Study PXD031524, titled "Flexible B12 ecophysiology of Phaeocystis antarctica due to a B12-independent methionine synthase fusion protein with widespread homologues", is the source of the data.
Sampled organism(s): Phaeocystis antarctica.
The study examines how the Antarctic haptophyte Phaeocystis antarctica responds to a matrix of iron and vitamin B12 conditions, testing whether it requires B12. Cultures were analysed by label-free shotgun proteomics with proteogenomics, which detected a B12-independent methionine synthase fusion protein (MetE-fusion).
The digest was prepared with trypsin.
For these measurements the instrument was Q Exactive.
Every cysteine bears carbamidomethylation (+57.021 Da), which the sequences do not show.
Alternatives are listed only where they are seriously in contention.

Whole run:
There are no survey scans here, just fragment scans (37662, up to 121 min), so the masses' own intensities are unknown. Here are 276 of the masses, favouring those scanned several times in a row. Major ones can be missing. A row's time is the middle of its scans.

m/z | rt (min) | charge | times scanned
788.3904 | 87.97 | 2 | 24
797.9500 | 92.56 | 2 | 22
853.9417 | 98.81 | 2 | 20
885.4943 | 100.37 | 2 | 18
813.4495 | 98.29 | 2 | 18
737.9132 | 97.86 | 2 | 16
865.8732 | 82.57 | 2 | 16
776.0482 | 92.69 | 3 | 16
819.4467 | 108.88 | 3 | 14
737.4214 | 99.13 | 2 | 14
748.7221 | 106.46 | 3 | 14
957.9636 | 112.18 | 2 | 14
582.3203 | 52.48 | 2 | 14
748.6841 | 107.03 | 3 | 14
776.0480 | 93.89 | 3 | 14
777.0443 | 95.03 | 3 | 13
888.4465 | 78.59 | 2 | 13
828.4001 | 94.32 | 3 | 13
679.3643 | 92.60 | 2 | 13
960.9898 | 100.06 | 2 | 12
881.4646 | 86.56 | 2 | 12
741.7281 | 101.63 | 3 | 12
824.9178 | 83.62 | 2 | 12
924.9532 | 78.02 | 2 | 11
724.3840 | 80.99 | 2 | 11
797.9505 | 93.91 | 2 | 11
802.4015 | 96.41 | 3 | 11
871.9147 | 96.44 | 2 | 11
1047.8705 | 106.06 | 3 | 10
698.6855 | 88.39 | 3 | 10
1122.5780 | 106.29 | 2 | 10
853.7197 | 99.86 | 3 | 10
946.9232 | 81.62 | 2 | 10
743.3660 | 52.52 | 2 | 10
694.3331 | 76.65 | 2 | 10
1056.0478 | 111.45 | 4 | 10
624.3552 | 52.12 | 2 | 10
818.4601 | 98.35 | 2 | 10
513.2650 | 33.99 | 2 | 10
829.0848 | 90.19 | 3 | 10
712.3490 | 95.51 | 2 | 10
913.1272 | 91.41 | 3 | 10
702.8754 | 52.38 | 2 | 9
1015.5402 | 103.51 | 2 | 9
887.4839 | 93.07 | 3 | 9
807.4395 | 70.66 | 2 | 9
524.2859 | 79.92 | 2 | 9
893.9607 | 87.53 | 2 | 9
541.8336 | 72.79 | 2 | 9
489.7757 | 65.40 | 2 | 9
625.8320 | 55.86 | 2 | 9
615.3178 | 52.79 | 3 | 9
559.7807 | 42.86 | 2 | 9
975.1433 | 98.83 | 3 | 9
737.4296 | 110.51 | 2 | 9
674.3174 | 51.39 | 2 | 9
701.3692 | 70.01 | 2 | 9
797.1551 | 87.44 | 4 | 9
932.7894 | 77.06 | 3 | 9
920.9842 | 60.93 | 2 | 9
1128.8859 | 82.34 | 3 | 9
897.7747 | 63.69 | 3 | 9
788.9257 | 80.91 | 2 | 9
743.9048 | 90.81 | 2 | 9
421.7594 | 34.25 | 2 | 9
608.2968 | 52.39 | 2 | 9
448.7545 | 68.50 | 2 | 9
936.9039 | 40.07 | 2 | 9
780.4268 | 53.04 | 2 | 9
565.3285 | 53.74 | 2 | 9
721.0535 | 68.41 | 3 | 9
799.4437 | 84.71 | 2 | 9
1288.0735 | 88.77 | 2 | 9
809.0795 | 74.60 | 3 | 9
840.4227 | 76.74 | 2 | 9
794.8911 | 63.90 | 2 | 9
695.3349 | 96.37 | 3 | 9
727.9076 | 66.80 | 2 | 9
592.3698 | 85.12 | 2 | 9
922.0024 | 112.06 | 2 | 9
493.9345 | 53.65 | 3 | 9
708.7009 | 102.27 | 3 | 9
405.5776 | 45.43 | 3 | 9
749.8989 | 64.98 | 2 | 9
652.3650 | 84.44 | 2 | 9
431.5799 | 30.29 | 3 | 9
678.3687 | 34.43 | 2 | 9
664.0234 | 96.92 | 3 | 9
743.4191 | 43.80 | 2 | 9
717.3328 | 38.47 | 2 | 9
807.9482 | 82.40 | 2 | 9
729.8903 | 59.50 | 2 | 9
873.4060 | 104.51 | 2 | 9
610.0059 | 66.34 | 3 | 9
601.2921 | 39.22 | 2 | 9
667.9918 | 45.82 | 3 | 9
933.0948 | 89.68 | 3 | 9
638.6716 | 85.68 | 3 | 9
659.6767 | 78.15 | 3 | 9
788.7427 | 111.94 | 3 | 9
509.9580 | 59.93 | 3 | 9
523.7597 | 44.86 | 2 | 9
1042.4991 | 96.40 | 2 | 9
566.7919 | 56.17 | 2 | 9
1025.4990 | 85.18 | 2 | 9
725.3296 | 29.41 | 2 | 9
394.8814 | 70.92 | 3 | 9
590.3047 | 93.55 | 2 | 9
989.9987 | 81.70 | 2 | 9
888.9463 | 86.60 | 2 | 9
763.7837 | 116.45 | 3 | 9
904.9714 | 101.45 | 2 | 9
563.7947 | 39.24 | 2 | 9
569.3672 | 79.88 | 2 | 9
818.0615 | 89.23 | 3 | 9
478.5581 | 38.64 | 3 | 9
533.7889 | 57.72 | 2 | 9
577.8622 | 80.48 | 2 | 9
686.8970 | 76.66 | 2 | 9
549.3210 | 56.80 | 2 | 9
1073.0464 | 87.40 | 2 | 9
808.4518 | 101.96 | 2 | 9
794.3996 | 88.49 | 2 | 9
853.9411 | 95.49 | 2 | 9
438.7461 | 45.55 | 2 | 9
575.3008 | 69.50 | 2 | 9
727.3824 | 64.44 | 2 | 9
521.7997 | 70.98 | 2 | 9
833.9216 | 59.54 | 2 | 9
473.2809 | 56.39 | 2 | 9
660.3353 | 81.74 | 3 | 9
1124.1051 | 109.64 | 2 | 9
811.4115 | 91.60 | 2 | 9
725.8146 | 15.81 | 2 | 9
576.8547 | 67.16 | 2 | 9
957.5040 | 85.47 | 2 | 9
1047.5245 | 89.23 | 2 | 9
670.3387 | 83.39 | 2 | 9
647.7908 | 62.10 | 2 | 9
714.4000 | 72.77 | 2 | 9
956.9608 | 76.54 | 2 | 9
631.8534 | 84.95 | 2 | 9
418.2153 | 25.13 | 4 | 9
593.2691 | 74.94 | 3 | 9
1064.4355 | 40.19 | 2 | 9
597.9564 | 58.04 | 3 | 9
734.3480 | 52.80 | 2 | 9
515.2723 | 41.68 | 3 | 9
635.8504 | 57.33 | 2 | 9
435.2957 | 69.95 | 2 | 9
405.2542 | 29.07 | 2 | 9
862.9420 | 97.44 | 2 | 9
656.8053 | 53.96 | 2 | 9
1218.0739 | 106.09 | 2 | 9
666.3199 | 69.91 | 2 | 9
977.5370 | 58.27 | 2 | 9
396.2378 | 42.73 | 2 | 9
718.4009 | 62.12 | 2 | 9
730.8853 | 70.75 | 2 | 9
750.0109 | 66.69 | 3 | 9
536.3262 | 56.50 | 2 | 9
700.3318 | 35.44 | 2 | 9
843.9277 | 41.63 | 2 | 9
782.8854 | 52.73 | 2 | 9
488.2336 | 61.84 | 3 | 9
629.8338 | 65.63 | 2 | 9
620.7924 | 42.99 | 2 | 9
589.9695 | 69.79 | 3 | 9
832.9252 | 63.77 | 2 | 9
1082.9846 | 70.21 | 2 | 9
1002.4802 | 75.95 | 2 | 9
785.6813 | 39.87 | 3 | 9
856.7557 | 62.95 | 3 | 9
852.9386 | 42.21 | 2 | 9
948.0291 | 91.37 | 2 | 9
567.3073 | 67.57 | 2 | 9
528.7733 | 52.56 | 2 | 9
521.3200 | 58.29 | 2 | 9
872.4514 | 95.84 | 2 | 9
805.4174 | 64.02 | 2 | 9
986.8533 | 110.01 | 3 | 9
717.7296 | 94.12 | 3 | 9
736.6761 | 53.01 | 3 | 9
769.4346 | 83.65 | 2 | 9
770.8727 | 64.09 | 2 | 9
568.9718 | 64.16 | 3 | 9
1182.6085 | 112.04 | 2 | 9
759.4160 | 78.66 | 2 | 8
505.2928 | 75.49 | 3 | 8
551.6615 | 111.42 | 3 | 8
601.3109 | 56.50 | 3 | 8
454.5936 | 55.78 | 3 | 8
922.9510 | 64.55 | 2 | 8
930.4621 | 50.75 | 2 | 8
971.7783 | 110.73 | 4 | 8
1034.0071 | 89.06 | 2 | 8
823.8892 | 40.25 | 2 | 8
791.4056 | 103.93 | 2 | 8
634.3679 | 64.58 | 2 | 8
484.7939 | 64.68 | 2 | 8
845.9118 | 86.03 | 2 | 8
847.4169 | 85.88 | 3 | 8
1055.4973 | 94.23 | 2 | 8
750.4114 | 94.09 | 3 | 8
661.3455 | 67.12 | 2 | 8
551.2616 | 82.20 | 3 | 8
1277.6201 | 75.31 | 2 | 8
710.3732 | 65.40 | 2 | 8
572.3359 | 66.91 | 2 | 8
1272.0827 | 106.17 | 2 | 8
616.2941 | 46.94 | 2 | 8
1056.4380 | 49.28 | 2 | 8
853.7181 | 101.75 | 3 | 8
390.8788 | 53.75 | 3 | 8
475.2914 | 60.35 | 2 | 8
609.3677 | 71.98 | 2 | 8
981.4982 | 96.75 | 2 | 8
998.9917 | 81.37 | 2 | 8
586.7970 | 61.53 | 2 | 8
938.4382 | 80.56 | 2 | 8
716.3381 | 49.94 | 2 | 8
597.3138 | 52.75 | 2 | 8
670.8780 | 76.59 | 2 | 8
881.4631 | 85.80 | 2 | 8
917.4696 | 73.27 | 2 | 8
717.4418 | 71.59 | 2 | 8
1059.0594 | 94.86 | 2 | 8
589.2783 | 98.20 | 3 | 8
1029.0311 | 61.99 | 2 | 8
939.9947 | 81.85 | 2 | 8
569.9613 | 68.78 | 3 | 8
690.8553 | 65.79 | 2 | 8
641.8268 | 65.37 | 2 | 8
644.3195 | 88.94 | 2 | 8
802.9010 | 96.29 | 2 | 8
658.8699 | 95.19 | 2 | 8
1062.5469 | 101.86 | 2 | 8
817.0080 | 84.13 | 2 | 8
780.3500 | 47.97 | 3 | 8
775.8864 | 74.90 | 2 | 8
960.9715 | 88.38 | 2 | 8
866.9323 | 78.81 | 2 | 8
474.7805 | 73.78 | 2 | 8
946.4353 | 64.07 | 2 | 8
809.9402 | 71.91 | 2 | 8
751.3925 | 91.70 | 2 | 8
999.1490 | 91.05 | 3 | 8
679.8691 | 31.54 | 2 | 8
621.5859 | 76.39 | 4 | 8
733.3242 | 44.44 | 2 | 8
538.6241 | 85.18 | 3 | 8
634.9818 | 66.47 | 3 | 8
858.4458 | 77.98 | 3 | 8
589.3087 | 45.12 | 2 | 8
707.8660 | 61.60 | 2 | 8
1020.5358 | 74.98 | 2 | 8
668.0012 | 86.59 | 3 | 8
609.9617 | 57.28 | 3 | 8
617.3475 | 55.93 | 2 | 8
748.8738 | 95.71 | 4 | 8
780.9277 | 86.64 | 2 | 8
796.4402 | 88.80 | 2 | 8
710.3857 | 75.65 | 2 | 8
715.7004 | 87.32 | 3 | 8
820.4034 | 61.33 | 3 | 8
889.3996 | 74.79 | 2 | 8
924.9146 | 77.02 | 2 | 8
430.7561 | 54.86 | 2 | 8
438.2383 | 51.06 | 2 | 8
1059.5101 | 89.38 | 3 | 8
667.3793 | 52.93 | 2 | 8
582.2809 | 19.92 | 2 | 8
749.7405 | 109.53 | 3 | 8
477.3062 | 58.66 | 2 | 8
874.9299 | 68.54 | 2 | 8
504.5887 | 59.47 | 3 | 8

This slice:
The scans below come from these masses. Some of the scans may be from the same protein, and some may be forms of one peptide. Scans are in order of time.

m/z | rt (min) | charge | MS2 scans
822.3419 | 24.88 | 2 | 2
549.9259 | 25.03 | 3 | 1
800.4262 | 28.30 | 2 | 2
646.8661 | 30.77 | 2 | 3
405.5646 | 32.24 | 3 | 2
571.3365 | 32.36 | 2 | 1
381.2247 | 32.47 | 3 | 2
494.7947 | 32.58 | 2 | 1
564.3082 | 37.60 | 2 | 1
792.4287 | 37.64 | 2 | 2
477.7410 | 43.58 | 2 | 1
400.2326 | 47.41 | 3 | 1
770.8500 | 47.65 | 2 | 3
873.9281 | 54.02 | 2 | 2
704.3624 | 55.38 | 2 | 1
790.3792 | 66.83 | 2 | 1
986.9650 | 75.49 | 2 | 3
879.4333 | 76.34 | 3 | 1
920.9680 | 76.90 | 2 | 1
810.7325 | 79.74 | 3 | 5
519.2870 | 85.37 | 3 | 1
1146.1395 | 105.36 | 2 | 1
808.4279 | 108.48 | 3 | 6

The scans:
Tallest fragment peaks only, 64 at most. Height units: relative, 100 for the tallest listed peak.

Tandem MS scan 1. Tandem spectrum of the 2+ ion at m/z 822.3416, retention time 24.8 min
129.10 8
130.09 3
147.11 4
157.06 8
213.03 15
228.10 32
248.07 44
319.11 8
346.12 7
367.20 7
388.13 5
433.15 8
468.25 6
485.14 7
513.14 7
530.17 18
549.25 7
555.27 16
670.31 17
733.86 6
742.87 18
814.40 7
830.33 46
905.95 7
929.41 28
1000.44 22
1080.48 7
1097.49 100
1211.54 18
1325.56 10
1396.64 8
Peaks accounted for:
147.11 y1
367.20 y3
468.25 y4
555.27 y5
670.31 y6
830.33 y7
929.41 y8
1000.44 y9
1097.49 y10
549.25 y10 2+
1211.54 y11
1325.56 y12
1396.64 y13
248.07 b2
319.11 b3
433.15 b4
129.10 y1-H2O
130.09 y1-NH3
1080.48 y10-NH3
530.17 b5-NH3
346.12 int CAN
Ranking:
1. SCANNPAVCDSTGYK, confident, 99%
Protein: K Homology domain-containing protein (PANT1444_LOCUS6999, A0A7S0EE98)

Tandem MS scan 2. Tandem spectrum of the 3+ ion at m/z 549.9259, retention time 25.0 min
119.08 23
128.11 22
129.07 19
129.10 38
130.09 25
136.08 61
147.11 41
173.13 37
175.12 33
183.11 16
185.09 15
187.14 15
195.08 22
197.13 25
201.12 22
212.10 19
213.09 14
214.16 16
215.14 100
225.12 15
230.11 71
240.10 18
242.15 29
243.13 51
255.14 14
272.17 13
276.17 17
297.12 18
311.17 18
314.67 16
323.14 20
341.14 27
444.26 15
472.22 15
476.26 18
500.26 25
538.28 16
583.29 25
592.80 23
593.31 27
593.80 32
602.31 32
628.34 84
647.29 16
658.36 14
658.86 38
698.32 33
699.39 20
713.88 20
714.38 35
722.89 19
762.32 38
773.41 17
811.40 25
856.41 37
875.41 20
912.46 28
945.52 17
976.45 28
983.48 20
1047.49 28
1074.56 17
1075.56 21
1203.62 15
Peaks accounted for:
175.12 y1
276.17 y2
500.26 y4
647.29 y5
762.32 y6
875.41 y7
976.45 y8
1047.49 y9
243.13 b2
583.29 y5-CH4SO
698.32 y6-CH4SO
811.40 y7-CH4SO
225.12 b2-H2O
983.48 b9-H2O
215.14 a2
Ranking:
1. LEETQATLDM[Oxidation]SHTR, confident, 99%
Protein: Suppressor of forked domain-containing protein (PANT1444_LOCUS16059, A0A7S0F1Q0)

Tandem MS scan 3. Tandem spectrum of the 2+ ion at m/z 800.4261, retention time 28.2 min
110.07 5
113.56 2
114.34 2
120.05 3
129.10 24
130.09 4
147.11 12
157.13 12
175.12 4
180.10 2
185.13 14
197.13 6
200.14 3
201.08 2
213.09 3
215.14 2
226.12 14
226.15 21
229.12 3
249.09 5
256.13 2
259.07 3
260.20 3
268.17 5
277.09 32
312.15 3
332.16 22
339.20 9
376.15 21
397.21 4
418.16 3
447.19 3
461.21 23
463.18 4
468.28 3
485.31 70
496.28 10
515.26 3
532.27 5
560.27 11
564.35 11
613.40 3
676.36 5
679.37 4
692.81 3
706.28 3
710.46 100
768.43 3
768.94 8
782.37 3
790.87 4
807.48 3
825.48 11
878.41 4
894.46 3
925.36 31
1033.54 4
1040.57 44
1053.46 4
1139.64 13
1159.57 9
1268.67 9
Peaks accounted for:
147.11 y1
260.20 y2
485.31 y4
613.40 y5
710.46 y6
825.48 y7
1040.57 y9
1139.64 y10
1268.67 y11
185.13 b2
332.16 b3
461.21 b4
560.27 b5
129.10 y1-H2O
130.09 y1-NH3
468.28 y4-NH3
268.17 b3-CH4SO
397.21 b4-CH4SO
496.28 b5-CH4SO
157.13 a2
768.43 prec-CH4SO 2+
213.09 int DP
226.12 int PQ
226.15 int PK
229.12 int EV
249.09 int M[Oxidation]E-CO
259.07 int M[Oxidation]E-H2O
277.09 int M[Oxidation]E
339.20 int PQI
376.15 int M[Oxidation]EV
463.18 int M[Oxidation]EVS
564.35 int PKPQI
Ranking:
1. ALM[Oxidation]EVSQDPKPQIK, confident, 99%
Protein: ABC transporter domain-containing protein (PANT1444_LOCUS2850, A0A7S0E200)

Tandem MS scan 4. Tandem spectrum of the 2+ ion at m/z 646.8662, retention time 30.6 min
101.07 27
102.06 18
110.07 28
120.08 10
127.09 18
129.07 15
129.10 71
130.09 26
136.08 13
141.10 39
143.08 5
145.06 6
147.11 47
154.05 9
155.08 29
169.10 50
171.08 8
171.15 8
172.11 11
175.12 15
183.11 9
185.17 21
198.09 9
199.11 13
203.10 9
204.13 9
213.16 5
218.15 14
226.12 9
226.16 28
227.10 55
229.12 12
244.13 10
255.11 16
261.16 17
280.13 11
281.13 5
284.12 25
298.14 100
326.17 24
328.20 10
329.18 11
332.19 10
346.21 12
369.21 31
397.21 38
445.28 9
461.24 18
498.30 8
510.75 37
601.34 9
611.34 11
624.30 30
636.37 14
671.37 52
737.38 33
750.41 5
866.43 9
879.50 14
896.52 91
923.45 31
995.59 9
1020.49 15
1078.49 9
Peaks accounted for:
147.11 y1
261.16 y2
332.19 y3
445.28 y4
671.37 y6
896.52 y8
995.59 y9
498.30 y9 2+
611.34 y11 2+
169.10 b2
298.14 b3
397.21 b4
129.10 y1-H2O
130.09 y1-NH3
244.13 y2-NH3
879.50 y8-NH3
280.13 b3-H2O
141.10 a2
369.21 a4
326.17 int PEV
636.37 int PKPELA
102.06 imm(E)
Ranking:
1. APEVPKPELANK, confident, 99%
Protein: NAC-A/B domain-containing protein (PANT1444_LOCUS22103, A0A7S0I6J4)
Likely co-fragmented peptide: AGSGPGELYDQAK (2+, m/z 646.81): b2 129.07, y2 218.15, y3 346.21, y4 461.24, y5 624.30, y6 737.38, y7 866.43, y8 923.45, y9 1020.49

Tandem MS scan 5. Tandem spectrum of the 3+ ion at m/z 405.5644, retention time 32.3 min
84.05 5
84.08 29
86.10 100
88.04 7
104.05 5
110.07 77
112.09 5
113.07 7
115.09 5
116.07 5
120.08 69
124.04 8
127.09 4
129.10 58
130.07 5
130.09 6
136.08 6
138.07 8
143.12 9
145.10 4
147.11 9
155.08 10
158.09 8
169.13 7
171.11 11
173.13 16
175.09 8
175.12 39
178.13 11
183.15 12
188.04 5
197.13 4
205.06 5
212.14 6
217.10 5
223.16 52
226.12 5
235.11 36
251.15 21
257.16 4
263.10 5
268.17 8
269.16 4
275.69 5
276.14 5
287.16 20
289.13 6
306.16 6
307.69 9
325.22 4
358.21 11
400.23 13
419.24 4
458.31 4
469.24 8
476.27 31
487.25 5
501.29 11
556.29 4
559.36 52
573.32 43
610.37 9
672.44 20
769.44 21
Peaks accounted for:
175.12 y1
306.16 y2
419.24 y3
476.27 y4
573.32 y5
287.16 y5 2+
769.44 y7
171.11 b2
158.09 y1-NH3
289.13 y2-NH3
556.29 y5-NH3
143.12 a2
268.17 int PGI
325.22 int KPV
84.08 imm(K-NH3)
86.10 imm(L/I)
104.05 imm(M)
112.09 imm(R-NH3)
Ranking:
1. LGM[Oxidation]KPVPGIMR, confident, 99%
Protein: NAC-A/B domain-containing protein (PANT1444_LOCUS22103, A0A7S0I6J4)

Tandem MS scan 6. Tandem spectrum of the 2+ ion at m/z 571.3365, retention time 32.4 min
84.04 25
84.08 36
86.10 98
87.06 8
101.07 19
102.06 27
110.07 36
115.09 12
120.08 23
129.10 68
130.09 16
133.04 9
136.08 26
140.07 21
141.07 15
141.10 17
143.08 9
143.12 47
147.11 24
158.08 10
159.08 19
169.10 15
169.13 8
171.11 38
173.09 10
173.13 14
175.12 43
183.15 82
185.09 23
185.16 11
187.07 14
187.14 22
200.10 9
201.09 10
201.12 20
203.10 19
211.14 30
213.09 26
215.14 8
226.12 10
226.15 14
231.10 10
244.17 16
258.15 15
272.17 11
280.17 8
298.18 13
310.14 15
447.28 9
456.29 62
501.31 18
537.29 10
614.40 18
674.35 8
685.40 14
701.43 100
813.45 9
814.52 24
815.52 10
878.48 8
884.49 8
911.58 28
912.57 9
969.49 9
Peaks accounted for:
147.11 y1
244.17 y2
501.31 y4
614.40 y5
701.43 y6
814.52 y7
911.58 y8
456.29 y8 2+
231.10 b2
129.10 y1-H2O
130.09 y1-NH3
226.15 y2-H2O
447.28 y8-H2O 2+
213.09 b2-H2O
310.14 b3-H2O
102.06 a1
203.10 a2
280.17 int PLS-H2O
298.18 int PLS
84.04 imm(E-H2O)
84.08 imm(K-NH3)
86.10 imm(L/I)
Ranking:
1. ETPLSLTRPK, confident, 99%
Protein: Chromo domain-containing protein (PANT1444_LOCUS3348, A0A7S0HF41)

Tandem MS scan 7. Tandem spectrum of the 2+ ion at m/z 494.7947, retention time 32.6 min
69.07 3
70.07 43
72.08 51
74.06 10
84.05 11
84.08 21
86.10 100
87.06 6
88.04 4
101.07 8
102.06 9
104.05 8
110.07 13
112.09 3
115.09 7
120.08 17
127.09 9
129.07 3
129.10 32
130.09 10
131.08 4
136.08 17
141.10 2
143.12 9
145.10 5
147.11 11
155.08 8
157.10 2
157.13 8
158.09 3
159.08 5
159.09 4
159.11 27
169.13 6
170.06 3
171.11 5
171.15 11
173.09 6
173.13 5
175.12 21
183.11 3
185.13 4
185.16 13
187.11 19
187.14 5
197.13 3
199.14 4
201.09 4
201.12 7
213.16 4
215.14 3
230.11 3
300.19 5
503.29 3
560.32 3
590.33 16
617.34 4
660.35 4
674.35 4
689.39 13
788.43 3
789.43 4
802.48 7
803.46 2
Peaks accounted for:
175.12 y1
503.29 y4
590.33 y5
689.39 y6
802.48 y7
187.11 b2
300.19 b3
158.09 y1-NH3
159.11 a2
72.08 imm(V)
84.05 imm(Q-NH3)
86.10 imm(L/I)
101.07 imm(Q)
112.09 imm(R-NH3)
Ranking:
1. SVIVSSQLR, confident, 99%
Protein: Phosphoglycerate mutase (2,3-diphosphoglycerate-dependent) (PANT1444_LOCUS18698, A0A7S0HZQ7)

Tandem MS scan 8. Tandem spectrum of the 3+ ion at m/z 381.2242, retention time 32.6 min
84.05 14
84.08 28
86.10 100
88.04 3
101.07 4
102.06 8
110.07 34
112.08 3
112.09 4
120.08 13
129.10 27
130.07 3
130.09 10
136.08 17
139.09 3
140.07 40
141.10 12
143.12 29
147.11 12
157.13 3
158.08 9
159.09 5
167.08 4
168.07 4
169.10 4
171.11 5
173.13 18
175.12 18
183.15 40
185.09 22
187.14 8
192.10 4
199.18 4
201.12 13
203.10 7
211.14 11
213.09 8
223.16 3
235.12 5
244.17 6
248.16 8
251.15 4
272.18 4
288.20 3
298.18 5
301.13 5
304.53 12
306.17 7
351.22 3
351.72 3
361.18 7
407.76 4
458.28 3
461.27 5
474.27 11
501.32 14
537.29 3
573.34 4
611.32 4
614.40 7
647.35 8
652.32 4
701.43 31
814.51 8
Same neutral mass as scan 6, in a different charge state and at about the same time. Shared peaks include scan 6's y1, y2, y4, y5, y6 and y7.
Peaks accounted for:
147.11 y1
244.17 y2
501.32 y4
614.40 y5
701.43 y6
351.22 y6 2+
814.51 y7
407.76 y7 2+
272.18 y7 3+
304.53 y8 3+
129.10 y1-H2O
130.09 y1-NH3
213.09 b2-H2O
102.06 a1
203.10 a2
298.18 int PLS
84.05 imm(E-H2O)
84.08 imm(K-NH3)
86.10 imm(L/I)
112.09 imm(R-NH3)
Ranking:
1. ETPLSLTRPK, confident, 99%
Protein: Chromo domain-containing protein (PANT1444_LOCUS3348, A0A7S0HF41)

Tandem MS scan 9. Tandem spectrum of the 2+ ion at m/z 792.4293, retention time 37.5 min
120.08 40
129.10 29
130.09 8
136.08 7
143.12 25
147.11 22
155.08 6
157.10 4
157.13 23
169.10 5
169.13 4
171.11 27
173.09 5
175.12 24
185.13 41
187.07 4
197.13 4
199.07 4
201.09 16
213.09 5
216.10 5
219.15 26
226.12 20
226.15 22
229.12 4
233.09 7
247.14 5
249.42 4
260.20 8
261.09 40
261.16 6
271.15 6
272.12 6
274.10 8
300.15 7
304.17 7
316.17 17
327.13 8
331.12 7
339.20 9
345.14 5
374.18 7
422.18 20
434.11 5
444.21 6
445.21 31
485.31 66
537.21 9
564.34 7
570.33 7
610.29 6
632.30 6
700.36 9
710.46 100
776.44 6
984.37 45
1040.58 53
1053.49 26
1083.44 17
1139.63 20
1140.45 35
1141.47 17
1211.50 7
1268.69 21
Relative to scan 3, the neutral mass is about 15.99 Da lighter. The peaks in common include that scan's b2, y1, y2, y4, y6, y9, y10 and y11. Moved by the same mass: scan 3's b3 to 316.17, b4 to 445.21.
Peaks accounted for:
147.11 y1
260.20 y2
485.31 y4
710.46 y6
1040.58 y9
1139.63 y10
1268.69 y11
700.36 y12 2+
185.13 b2
316.17 b3
445.21 b4
129.10 y1-H2O
130.09 y1-NH3
157.13 a2
213.09 int DP
216.10 int SQ
226.12 int PQ
226.15 int PK
229.12 int EV
233.09 int ME-CO
261.09 int ME
331.12 int SQD
339.20 int PQI
444.21 int EVSQ
Ranking:
1. ALMEVSQDPKPQIK, confident, 99%
Protein: ABC transporter domain-containing protein (PANT1444_LOCUS2850, A0A7S0E200)

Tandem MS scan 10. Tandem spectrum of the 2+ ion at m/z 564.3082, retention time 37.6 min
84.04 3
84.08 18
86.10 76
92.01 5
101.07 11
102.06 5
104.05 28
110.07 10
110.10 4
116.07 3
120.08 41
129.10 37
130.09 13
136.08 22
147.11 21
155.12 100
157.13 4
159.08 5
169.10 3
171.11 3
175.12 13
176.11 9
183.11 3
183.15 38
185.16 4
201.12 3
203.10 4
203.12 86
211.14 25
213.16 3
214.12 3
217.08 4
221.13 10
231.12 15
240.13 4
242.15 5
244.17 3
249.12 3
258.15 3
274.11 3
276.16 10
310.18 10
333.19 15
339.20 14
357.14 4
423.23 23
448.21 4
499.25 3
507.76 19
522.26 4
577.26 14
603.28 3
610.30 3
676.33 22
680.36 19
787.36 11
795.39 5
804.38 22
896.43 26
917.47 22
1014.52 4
Peaks accounted for:
175.12 y1
333.19 y3
448.21 y4
577.26 y5
676.33 y6
804.38 y7
917.47 y8
1014.52 y9
507.76 y9 2+
211.14 b2
787.36 y7-NH3
499.25 y9-NH3 2+
183.15 a2
339.20 int PLQ
84.04 imm(E-H2O)
86.10 imm(L/I)
101.07 imm(Q)
102.06 imm(E)
Ranking:
1. LPLQVEDASR, confident, 99%
Protein: aspartate--tRNA ligase (PANT1444_LOCUS3946, A0A7S0E8K9)
Likely co-fragmented peptide: VMTDGTVFEK (2+, m/z 563.78): y1 147.11, b2 231.12, y2 276.16, y3 423.23, y6 680.36, y7 795.39, y8 896.43

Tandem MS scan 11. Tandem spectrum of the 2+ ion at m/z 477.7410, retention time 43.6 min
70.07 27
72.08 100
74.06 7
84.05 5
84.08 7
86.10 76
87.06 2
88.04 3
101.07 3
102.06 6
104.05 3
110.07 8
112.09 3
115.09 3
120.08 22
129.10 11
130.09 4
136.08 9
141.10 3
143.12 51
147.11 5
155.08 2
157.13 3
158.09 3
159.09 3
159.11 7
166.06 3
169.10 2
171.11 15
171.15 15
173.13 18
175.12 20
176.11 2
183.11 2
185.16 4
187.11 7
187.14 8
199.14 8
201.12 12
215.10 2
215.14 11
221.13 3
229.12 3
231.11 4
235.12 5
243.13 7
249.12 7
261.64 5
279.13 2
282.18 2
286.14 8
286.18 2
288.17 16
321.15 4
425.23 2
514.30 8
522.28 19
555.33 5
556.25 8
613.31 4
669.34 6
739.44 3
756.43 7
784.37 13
Peaks accounted for:
175.12 y1
556.25 y4
669.34 y5
784.37 y6
171.11 b2
286.14 b3
158.09 y1-NH3
321.15 y2-NH3
143.12 a2
173.13 int LS-CO
183.11 int LS-H2O
187.11 int VD-CO
201.12 int LS
215.10 int VD
229.12 int DL
72.08 imm(V)
86.10 imm(L/I)
88.04 imm(D)
104.05 imm(M)
112.09 imm(R-NH3)
136.08 imm(Y)
Ranking:
1. AVDLSMYR, confident, 99%
Protein: Tr-type G domain-containing protein (PANT1444_LOCUS1542, A0A7S0E1V7)

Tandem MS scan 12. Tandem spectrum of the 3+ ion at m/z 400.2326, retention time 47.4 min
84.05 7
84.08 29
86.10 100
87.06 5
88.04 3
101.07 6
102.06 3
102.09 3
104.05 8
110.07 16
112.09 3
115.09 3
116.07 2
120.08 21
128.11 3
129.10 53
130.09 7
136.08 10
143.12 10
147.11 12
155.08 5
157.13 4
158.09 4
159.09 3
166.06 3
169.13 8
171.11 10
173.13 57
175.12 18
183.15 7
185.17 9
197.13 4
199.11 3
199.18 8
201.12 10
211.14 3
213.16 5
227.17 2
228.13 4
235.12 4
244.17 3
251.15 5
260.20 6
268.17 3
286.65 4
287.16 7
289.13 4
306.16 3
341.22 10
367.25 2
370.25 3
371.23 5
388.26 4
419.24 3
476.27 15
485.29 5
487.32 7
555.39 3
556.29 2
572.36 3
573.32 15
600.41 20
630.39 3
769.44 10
Relative to scan 5, this peptide measures about 16.00 Da lighter. Shared peaks include that scan's b2, y1, y2, y3, y4, y5, y5 2+ and y7.
Peaks accounted for:
175.12 y1
306.16 y2
419.24 y3
476.27 y4
573.32 y5
287.16 y5 2+
769.44 y7
171.11 b2
158.09 y1-NH3
289.13 y2-NH3
556.29 y5-NH3
143.12 a2
268.17 int PGI
84.08 imm(K-NH3)
86.10 imm(L/I)
104.05 imm(M)
112.09 imm(R-NH3)
Ranking:
1. LGMKPVPGIMR, confident, 99%
Protein: NAC-A/B domain-containing protein (PANT1444_LOCUS22103, A0A7S0I6J4)

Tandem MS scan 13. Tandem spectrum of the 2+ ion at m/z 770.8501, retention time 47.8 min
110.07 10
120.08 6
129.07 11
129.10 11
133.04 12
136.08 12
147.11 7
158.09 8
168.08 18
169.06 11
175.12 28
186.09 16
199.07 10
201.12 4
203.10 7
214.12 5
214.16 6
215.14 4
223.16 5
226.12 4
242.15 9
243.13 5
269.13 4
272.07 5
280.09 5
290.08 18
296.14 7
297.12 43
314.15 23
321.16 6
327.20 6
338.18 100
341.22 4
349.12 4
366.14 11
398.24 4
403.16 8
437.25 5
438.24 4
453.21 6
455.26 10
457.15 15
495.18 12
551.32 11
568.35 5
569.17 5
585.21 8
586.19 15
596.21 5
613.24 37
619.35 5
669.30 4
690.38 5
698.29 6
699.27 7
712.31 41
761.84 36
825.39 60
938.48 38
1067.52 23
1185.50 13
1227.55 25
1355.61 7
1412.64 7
Peaks accounted for:
175.12 y1
338.18 y2
453.21 y3
613.24 y4
712.31 y5
825.39 y6
938.48 y7
1067.52 y8
1227.55 y9
1355.61 y10
186.09 b2
314.15 b3
321.16 y2-NH3
596.21 y4-NH3
669.30 y10-H2O 2+
168.08 b2-H2O
169.06 b2-NH3
296.14 b3-H2O
297.12 b3-NH3
457.15 b4-NH3
585.21 b5-H2O
586.19 b5-NH3
698.29 b6-H2O
1185.50 b10-H2O
158.09 a2
761.84 prec-H2O 2+
215.14 int EI-CO
243.13 int EI
272.07 int CE-H2O
290.08 int CE
403.16 int CEI
133.04 imm(C(cam))
136.08 imm(Y)
Ranking:
1. QGQCEILVCDYR, confident, 99%
Protein: sphingolipid C(9)-methyltransferase (PANT1444_LOCUS6608, A0A7S0HJ48)

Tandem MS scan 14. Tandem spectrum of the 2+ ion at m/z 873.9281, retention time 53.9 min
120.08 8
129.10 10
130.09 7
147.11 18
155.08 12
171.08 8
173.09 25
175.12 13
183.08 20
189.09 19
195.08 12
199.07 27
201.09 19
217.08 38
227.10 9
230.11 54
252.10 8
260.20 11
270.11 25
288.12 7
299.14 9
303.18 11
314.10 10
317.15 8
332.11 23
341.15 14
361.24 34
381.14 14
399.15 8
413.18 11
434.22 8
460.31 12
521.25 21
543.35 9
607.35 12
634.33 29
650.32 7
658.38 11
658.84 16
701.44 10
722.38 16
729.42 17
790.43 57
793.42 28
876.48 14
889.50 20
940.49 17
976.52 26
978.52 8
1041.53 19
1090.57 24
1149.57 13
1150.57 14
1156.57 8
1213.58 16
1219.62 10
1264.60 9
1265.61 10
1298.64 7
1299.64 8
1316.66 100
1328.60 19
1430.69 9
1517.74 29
Peaks accounted for:
175.12 y1
1316.66 y12
658.84 y12 2+
1430.69 y14
1517.74 y15
230.11 b3
317.15 b4
1264.60 b13
1298.64 y12-H2O
1299.64 y12-NH3
650.32 y12-NH3 2+
299.14 b4-H2O
413.18 b6-H2O
120.08 imm(F)
1265.61 b13 isotope
Ranking:
1. SAASGGEGVFCIKHGGGR, fairly confident, 90%
Protein: WRKY19-like zinc finger domain-containing protein (PANT1444_LOCUS4738, A0A7S0HB24)

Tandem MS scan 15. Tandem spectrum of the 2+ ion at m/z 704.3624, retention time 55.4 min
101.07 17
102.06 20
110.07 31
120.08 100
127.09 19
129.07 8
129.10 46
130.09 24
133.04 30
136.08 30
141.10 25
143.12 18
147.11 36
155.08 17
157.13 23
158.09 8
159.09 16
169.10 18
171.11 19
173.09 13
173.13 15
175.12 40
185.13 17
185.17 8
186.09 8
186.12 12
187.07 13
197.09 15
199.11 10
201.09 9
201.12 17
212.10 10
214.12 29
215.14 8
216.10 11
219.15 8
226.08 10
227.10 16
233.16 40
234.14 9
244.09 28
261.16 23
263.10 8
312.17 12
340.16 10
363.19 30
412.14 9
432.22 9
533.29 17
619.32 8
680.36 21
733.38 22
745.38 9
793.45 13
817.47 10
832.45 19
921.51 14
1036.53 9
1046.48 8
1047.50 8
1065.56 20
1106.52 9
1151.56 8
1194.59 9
Peaks accounted for:
147.11 y1
363.19 y3
533.29 y5
680.36 y6
793.45 y7
921.51 y9
1065.56 y11
1194.59 y12
214.12 b2
129.10 y1-H2O
130.09 y1-NH3
197.09 b2-NH3
186.12 a2
216.10 int SGA
102.06 imm(E)
120.08 imm(F)
Ranking:
1. VNEGSGAIFGISEK, confident, 99%
Protein: sphingolipid C(9)-methyltransferase (PANT1444_LOCUS6608, A0A7S0HJ48)

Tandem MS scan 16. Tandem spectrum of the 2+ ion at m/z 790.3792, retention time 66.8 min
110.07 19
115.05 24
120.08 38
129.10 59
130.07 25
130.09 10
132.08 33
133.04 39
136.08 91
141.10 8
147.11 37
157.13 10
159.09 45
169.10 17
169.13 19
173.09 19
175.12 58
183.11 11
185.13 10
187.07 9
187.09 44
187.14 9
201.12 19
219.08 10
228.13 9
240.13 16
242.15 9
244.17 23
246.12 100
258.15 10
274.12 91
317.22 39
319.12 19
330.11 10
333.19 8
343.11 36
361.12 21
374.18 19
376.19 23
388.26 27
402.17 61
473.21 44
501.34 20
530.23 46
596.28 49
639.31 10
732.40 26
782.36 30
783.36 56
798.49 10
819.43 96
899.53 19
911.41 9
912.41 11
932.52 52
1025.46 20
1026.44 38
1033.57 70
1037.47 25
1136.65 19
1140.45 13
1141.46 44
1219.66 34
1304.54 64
Peaks accounted for:
175.12 y1
333.19 y3
732.40 y7
819.43 y8
932.52 y9
1033.57 y10
1219.66 y11
361.12 b3
343.11 b3-H2O
173.09 a2
133.04 imm(C(cam))
159.09 imm(W)
Ranking:
1. EACWTISNITAGTR, confident, 99%
Protein: IBB domain-containing protein (PANT1444_LOCUS16721, A0A7S0HUQ3)

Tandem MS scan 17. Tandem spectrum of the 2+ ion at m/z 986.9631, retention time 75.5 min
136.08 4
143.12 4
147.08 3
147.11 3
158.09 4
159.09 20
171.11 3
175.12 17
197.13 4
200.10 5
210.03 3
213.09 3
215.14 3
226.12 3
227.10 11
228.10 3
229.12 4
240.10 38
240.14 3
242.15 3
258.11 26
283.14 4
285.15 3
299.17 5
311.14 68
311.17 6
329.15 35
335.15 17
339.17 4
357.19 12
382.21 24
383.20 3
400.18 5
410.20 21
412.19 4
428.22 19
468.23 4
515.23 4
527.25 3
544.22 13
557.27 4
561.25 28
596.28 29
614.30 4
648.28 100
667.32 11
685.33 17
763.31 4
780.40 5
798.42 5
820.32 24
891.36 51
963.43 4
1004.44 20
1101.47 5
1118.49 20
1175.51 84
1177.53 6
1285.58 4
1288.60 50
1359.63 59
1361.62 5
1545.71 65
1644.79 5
Peaks accounted for:
175.12 y1
335.15 y2
561.25 y4
648.28 y5
763.31 y6
820.32 y7
891.36 y8
1004.44 y9
1118.49 y10
1175.51 y11
1288.60 y12
1359.63 y13
1545.71 y14
1644.79 y15
258.11 b2
329.15 b3
428.22 b4
614.30 b5
685.33 b6
798.42 b7
158.09 y1-NH3
544.22 y4-NH3
1101.47 y10-NH3
240.10 b2-H2O
311.14 b3-H2O
410.20 b4-H2O
596.28 b5-H2O
667.32 b6-H2O
780.40 b7-H2O
143.12 int AV-CO
171.11 int AV
200.10 int QA
227.10 int PE
242.15 int ALG
285.15 int LGN
299.17 int QAV
357.19 int AVW
159.09 imm(W)
Ranking:
1. EQAVWALGNIAGDSPECR, confident, 99%
Protein: IBB domain-containing protein (PANT1444_LOCUS16721, A0A7S0HUQ3)

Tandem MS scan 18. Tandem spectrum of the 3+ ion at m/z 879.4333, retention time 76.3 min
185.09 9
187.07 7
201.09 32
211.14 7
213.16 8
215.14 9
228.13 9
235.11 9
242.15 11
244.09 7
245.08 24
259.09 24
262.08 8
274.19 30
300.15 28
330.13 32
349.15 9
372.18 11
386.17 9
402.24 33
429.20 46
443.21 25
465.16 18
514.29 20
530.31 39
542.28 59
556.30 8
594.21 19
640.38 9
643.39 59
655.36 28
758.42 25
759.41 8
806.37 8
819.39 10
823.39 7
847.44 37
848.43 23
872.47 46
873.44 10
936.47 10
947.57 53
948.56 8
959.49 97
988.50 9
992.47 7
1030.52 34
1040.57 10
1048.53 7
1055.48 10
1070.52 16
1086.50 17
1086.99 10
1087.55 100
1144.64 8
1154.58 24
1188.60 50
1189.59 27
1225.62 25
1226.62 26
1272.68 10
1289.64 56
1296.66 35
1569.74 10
Peaks accounted for:
274.19 y2
402.24 y3
530.31 y4
643.39 y5
758.42 y6
872.47 y7
959.49 y8
1030.52 y9
1087.55 y10
1188.60 y11
1289.64 y12
300.15 b3
429.20 b4
542.28 b5
655.36 b6
1070.52 y10-NH3
514.29 a5
187.07 int GE
201.09 int AE
228.13 int QV
242.15 int LQ
245.08 int ED
259.09 int EE
330.13 int AEE
372.18 int EEI
443.21 int AEEI
465.16 int YGED
Ranking:
1. VAEEIIYGEDEVTTGASNDLQQVR, confident, 99%
Protein: Peptidase M41 domain-containing protein (PANT1444_LOCUS16446, A0A7S0F2N5)

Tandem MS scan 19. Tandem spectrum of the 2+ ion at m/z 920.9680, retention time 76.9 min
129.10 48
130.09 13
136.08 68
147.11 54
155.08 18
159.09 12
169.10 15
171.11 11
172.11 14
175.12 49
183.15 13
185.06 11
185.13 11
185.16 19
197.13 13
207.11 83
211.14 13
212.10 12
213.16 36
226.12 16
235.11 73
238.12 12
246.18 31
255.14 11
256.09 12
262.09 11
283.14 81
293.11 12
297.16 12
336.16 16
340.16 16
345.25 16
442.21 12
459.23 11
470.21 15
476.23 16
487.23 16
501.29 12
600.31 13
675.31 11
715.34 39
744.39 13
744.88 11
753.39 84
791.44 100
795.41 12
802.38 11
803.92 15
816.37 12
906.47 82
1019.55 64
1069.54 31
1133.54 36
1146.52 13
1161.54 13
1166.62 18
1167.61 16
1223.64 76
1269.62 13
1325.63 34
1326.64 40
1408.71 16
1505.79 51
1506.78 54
Peaks accounted for:
147.11 y1
246.18 y2
345.25 y3
791.44 y8
906.47 y9
1019.55 y10
1166.62 y11
1223.64 y12
1505.79 y15
753.39 y15 2+
803.92 y16 2+
235.11 b2
336.16 b3
675.31 b7
129.10 y1-H2O
130.09 y1-NH3
744.39 y15-H2O 2+
744.88 y15-NH3 2+
1146.52 b12-H2O
207.11 a2
155.08 int PG
283.14 int PGQ
340.16 int PGQG
487.23 int PGQGF
600.31 int PGQGFI
136.08 imm(Y)
Ranking:
1. AYTPGQGFIDGGGFQVVK, confident, 99%
Protein: Uncharacterized protein (PANT1444_LOCUS4570, A0A7S0E7L3)

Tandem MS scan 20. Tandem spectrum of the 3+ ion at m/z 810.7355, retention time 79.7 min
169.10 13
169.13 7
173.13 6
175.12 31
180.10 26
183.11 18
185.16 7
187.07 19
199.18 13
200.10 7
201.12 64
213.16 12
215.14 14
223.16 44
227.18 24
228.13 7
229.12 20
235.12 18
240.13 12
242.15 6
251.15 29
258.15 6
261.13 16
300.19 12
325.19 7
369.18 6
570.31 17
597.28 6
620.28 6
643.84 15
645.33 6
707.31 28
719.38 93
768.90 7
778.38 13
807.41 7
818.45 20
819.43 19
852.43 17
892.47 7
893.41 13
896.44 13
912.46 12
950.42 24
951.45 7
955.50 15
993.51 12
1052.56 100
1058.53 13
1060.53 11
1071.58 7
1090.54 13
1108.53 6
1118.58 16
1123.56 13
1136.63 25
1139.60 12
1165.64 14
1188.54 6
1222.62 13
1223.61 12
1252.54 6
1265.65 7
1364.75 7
Peaks accounted for:
175.12 y1
719.38 y6
818.45 y7
955.50 y8
1052.56 y9
1165.64 y10
1364.75 y12
768.90 y14 2+
819.43 y15 2+
912.46 y16 2+
229.12 b2
896.44 b17-NH3 2+
201.12 a2
Ranking:
1. EVYGGTWTGDAQLPHVPGNLYR, confident, 99%
Protein: sphingolipid C(9)-methyltransferase (PANT1444_LOCUS6608, A0A7S0HJ48)

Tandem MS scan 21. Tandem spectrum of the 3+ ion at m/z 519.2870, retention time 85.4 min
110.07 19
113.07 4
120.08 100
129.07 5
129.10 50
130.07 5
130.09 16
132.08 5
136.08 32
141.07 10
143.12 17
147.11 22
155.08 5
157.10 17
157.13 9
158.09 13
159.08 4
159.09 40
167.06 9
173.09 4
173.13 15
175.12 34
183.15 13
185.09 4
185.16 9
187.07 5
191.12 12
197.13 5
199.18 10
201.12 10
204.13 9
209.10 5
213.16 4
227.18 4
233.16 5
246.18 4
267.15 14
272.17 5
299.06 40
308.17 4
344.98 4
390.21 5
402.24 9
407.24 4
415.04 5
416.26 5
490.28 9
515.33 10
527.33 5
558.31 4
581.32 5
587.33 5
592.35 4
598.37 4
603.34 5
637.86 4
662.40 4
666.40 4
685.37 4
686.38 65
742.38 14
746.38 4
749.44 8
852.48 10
Peaks accounted for:
175.12 y1
272.17 y2
527.33 y5
598.37 y6
581.32 y11 2+
637.86 y12 2+
686.38 y13 2+
490.28 y14 3+
185.09 b2
158.09 y1-NH3
157.10 a2
Ranking:
1. SPPIEEVIAAGVVPR with a sodium ion in place of a proton (+21.982 Da); the site is not settled, fairly confident, 90%
Protein: IBB domain-containing protein (PANT1444_LOCUS16721, A0A7S0HUQ3)

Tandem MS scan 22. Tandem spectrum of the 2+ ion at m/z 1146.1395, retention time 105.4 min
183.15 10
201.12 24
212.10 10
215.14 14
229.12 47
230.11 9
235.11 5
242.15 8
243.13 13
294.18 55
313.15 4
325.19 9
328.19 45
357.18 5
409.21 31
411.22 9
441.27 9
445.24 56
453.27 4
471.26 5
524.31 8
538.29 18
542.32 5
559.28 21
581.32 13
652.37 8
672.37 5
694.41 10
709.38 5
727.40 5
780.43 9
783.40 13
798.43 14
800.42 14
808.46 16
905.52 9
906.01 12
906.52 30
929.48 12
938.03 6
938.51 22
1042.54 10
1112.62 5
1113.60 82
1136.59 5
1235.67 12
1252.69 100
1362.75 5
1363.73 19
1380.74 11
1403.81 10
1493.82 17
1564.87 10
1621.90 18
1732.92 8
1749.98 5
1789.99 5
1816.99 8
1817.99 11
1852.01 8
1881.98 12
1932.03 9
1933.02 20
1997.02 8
Peaks accounted for:
445.24 y4
559.28 y5
672.37 y6
800.42 y7
929.48 y8
1042.54 y9
1252.69 y11
1380.74 y12
1493.82 y13
1564.87 y14
1621.90 y15
1749.98 y16
229.12 b2
328.19 b3
441.27 b4
542.32 b5
727.40 b7
798.43 b8
783.40 y7-NH3
1235.67 y11-NH3
1362.75 y12-H2O
1363.73 y12-NH3
1732.92 y16-NH3
524.31 b5-H2O
652.37 b6-H2O
709.38 b7-H2O
780.43 b8-H2O
201.12 a2
212.10 int NP
215.14 int LT
230.11 int TQ
242.15 int LQ
243.13 int LE
325.19 int LNP
453.27 int PLLE
694.41 int PLLEQL
Ranking:
1. DLVLTQGALQPLLEQLNPNSK, confident, 99%
Protein: IBB domain-containing protein (PANT1444_LOCUS16721, A0A7S0HUQ3)

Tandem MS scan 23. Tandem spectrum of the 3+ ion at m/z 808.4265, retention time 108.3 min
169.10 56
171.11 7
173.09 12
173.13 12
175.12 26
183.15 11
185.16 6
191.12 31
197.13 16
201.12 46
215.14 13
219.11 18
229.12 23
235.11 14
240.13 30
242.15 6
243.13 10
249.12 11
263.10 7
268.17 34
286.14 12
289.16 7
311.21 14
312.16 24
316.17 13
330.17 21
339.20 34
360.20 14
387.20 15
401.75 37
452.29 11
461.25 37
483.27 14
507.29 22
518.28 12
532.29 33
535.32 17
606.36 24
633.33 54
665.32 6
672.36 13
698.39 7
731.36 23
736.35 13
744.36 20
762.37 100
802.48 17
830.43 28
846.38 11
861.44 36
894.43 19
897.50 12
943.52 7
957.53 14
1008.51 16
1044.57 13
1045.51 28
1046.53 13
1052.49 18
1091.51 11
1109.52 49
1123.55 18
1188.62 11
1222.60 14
Peaks accounted for:
518.28 y4
665.32 y5
736.35 y6
894.43 y8
1052.49 y10
1109.52 y11
1222.60 y12
219.11 b2
316.17 b3
387.20 b4
672.36 y6-CH4SO
830.43 y8-CH4SO
1045.51 y11-CH4SO
1091.51 y11-H2O
191.12 a2
Ranking:
1. AFPAVPAAVLTYLGGTSAAM[Oxidation]LEEK, fairly confident, 90%
Protein: Uncharacterized protein (PANT1444_LOCUS4615, A0A7S0E8Z7)

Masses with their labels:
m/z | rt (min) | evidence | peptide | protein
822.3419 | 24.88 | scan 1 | SCANNPAVCDSTGYK | K Homology domain-containing protein (A0A7S0EE98)
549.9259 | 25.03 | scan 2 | LEETQATLDM[Oxidation]SHTR | Suppressor of forked domain-containing protein (A0A7S0F1Q0)
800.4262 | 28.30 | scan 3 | ALM[Oxidation]EVSQDPKPQIK | ABC transporter domain-containing protein (A0A7S0E200)
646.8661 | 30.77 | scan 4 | APEVPKPELANK | NAC-A/B domain-containing protein (A0A7S0I6J4)
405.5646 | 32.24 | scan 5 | LGM[Oxidation]KPVPGIMR | NAC-A/B domain-containing protein (A0A7S0I6J4)
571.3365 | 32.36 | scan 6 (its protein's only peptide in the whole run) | ETPLSLTRPK | Chromo domain-containing protein (A0A7S0HF41) (rests on one peptide)
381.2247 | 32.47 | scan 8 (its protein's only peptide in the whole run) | ETPLSLTRPK | Chromo domain-containing protein (A0A7S0HF41) (rests on one peptide)
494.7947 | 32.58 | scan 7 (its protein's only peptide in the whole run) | SVIVSSQLR | Phosphoglycerate mutase (2,3-diphosphoglycerate-dependent) (A0A7S0HZQ7) (rests on one peptide)
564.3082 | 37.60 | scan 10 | LPLQVEDASR | aspartate--tRNA ligase (A0A7S0E8K9)
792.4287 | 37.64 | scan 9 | ALMEVSQDPKPQIK | ABC transporter domain-containing protein (A0A7S0E200)
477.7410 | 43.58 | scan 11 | AVDLSMYR | Tr-type G domain-containing protein (A0A7S0E1V7)
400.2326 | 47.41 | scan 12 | LGMKPVPGIMR | NAC-A/B domain-containing protein (A0A7S0I6J4)
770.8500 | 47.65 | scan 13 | QGQCEILVCDYR | sphingolipid C(9)-methyltransferase (A0A7S0HJ48)
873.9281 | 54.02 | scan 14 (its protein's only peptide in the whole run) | SAASGGEGVFCIKHGGGR | WRKY19-like zinc finger domain-containing protein (A0A7S0HB24) (rests on one peptide)
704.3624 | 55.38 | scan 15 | VNEGSGAIFGISEK | sphingolipid C(9)-methyltransferase (A0A7S0HJ48)
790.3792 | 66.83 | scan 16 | EACWTISNITAGTR | IBB domain-containing protein (A0A7S0HUQ3)
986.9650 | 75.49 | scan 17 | EQAVWALGNIAGDSPECR | IBB domain-containing protein (A0A7S0HUQ3)
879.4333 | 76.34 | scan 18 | VAEEIIYGEDEVTTGASNDLQQVR | Peptidase M41 domain-containing protein (A0A7S0F2N5)
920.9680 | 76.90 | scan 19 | AYTPGQGFIDGGGFQVVK | Uncharacterized protein (A0A7S0E7L3)
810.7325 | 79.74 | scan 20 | EVYGGTWTGDAQLPHVPGNLYR | sphingolipid C(9)-methyltransferase (A0A7S0HJ48)
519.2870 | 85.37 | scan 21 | SPPIEEVIAAGVVPR plus a sodium ion in place of a proton (+21.982 Da), site not determined | IBB domain-containing protein (A0A7S0HUQ3)
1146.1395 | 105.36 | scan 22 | DLVLTQGALQPLLEQLNPNSK | IBB domain-containing protein (A0A7S0HUQ3)
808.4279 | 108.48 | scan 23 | AFPAVPAAVLTYLGGTSAAM[Oxidation]LEEK | Uncharacterized protein (A0A7S0E8Z7)

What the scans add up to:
- Scans 4, 5 and 12: 2 peptides of NAC-A/B domain-containing protein (PANT1444_LOCUS22103, A0A7S0I6J4). These scans cover residues 58-68 and 120-131 of its 190 residues.
- Scans 13, 15 and 20: 3 peptides of sphingolipid C(9)-methyltransferase (PANT1444_LOCUS6608, A0A7S0HJ48). These scans cover residues 2-15, 281-292 and 439-460 of its 510 residues.
- Scans 16, 17, 21 and 22: 4 peptides of IBB domain-containing protein (PANT1444_LOCUS16721, A0A7S0HUQ3). These scans cover residues 109-123, 180-218 and 349-362 of its 526 residues.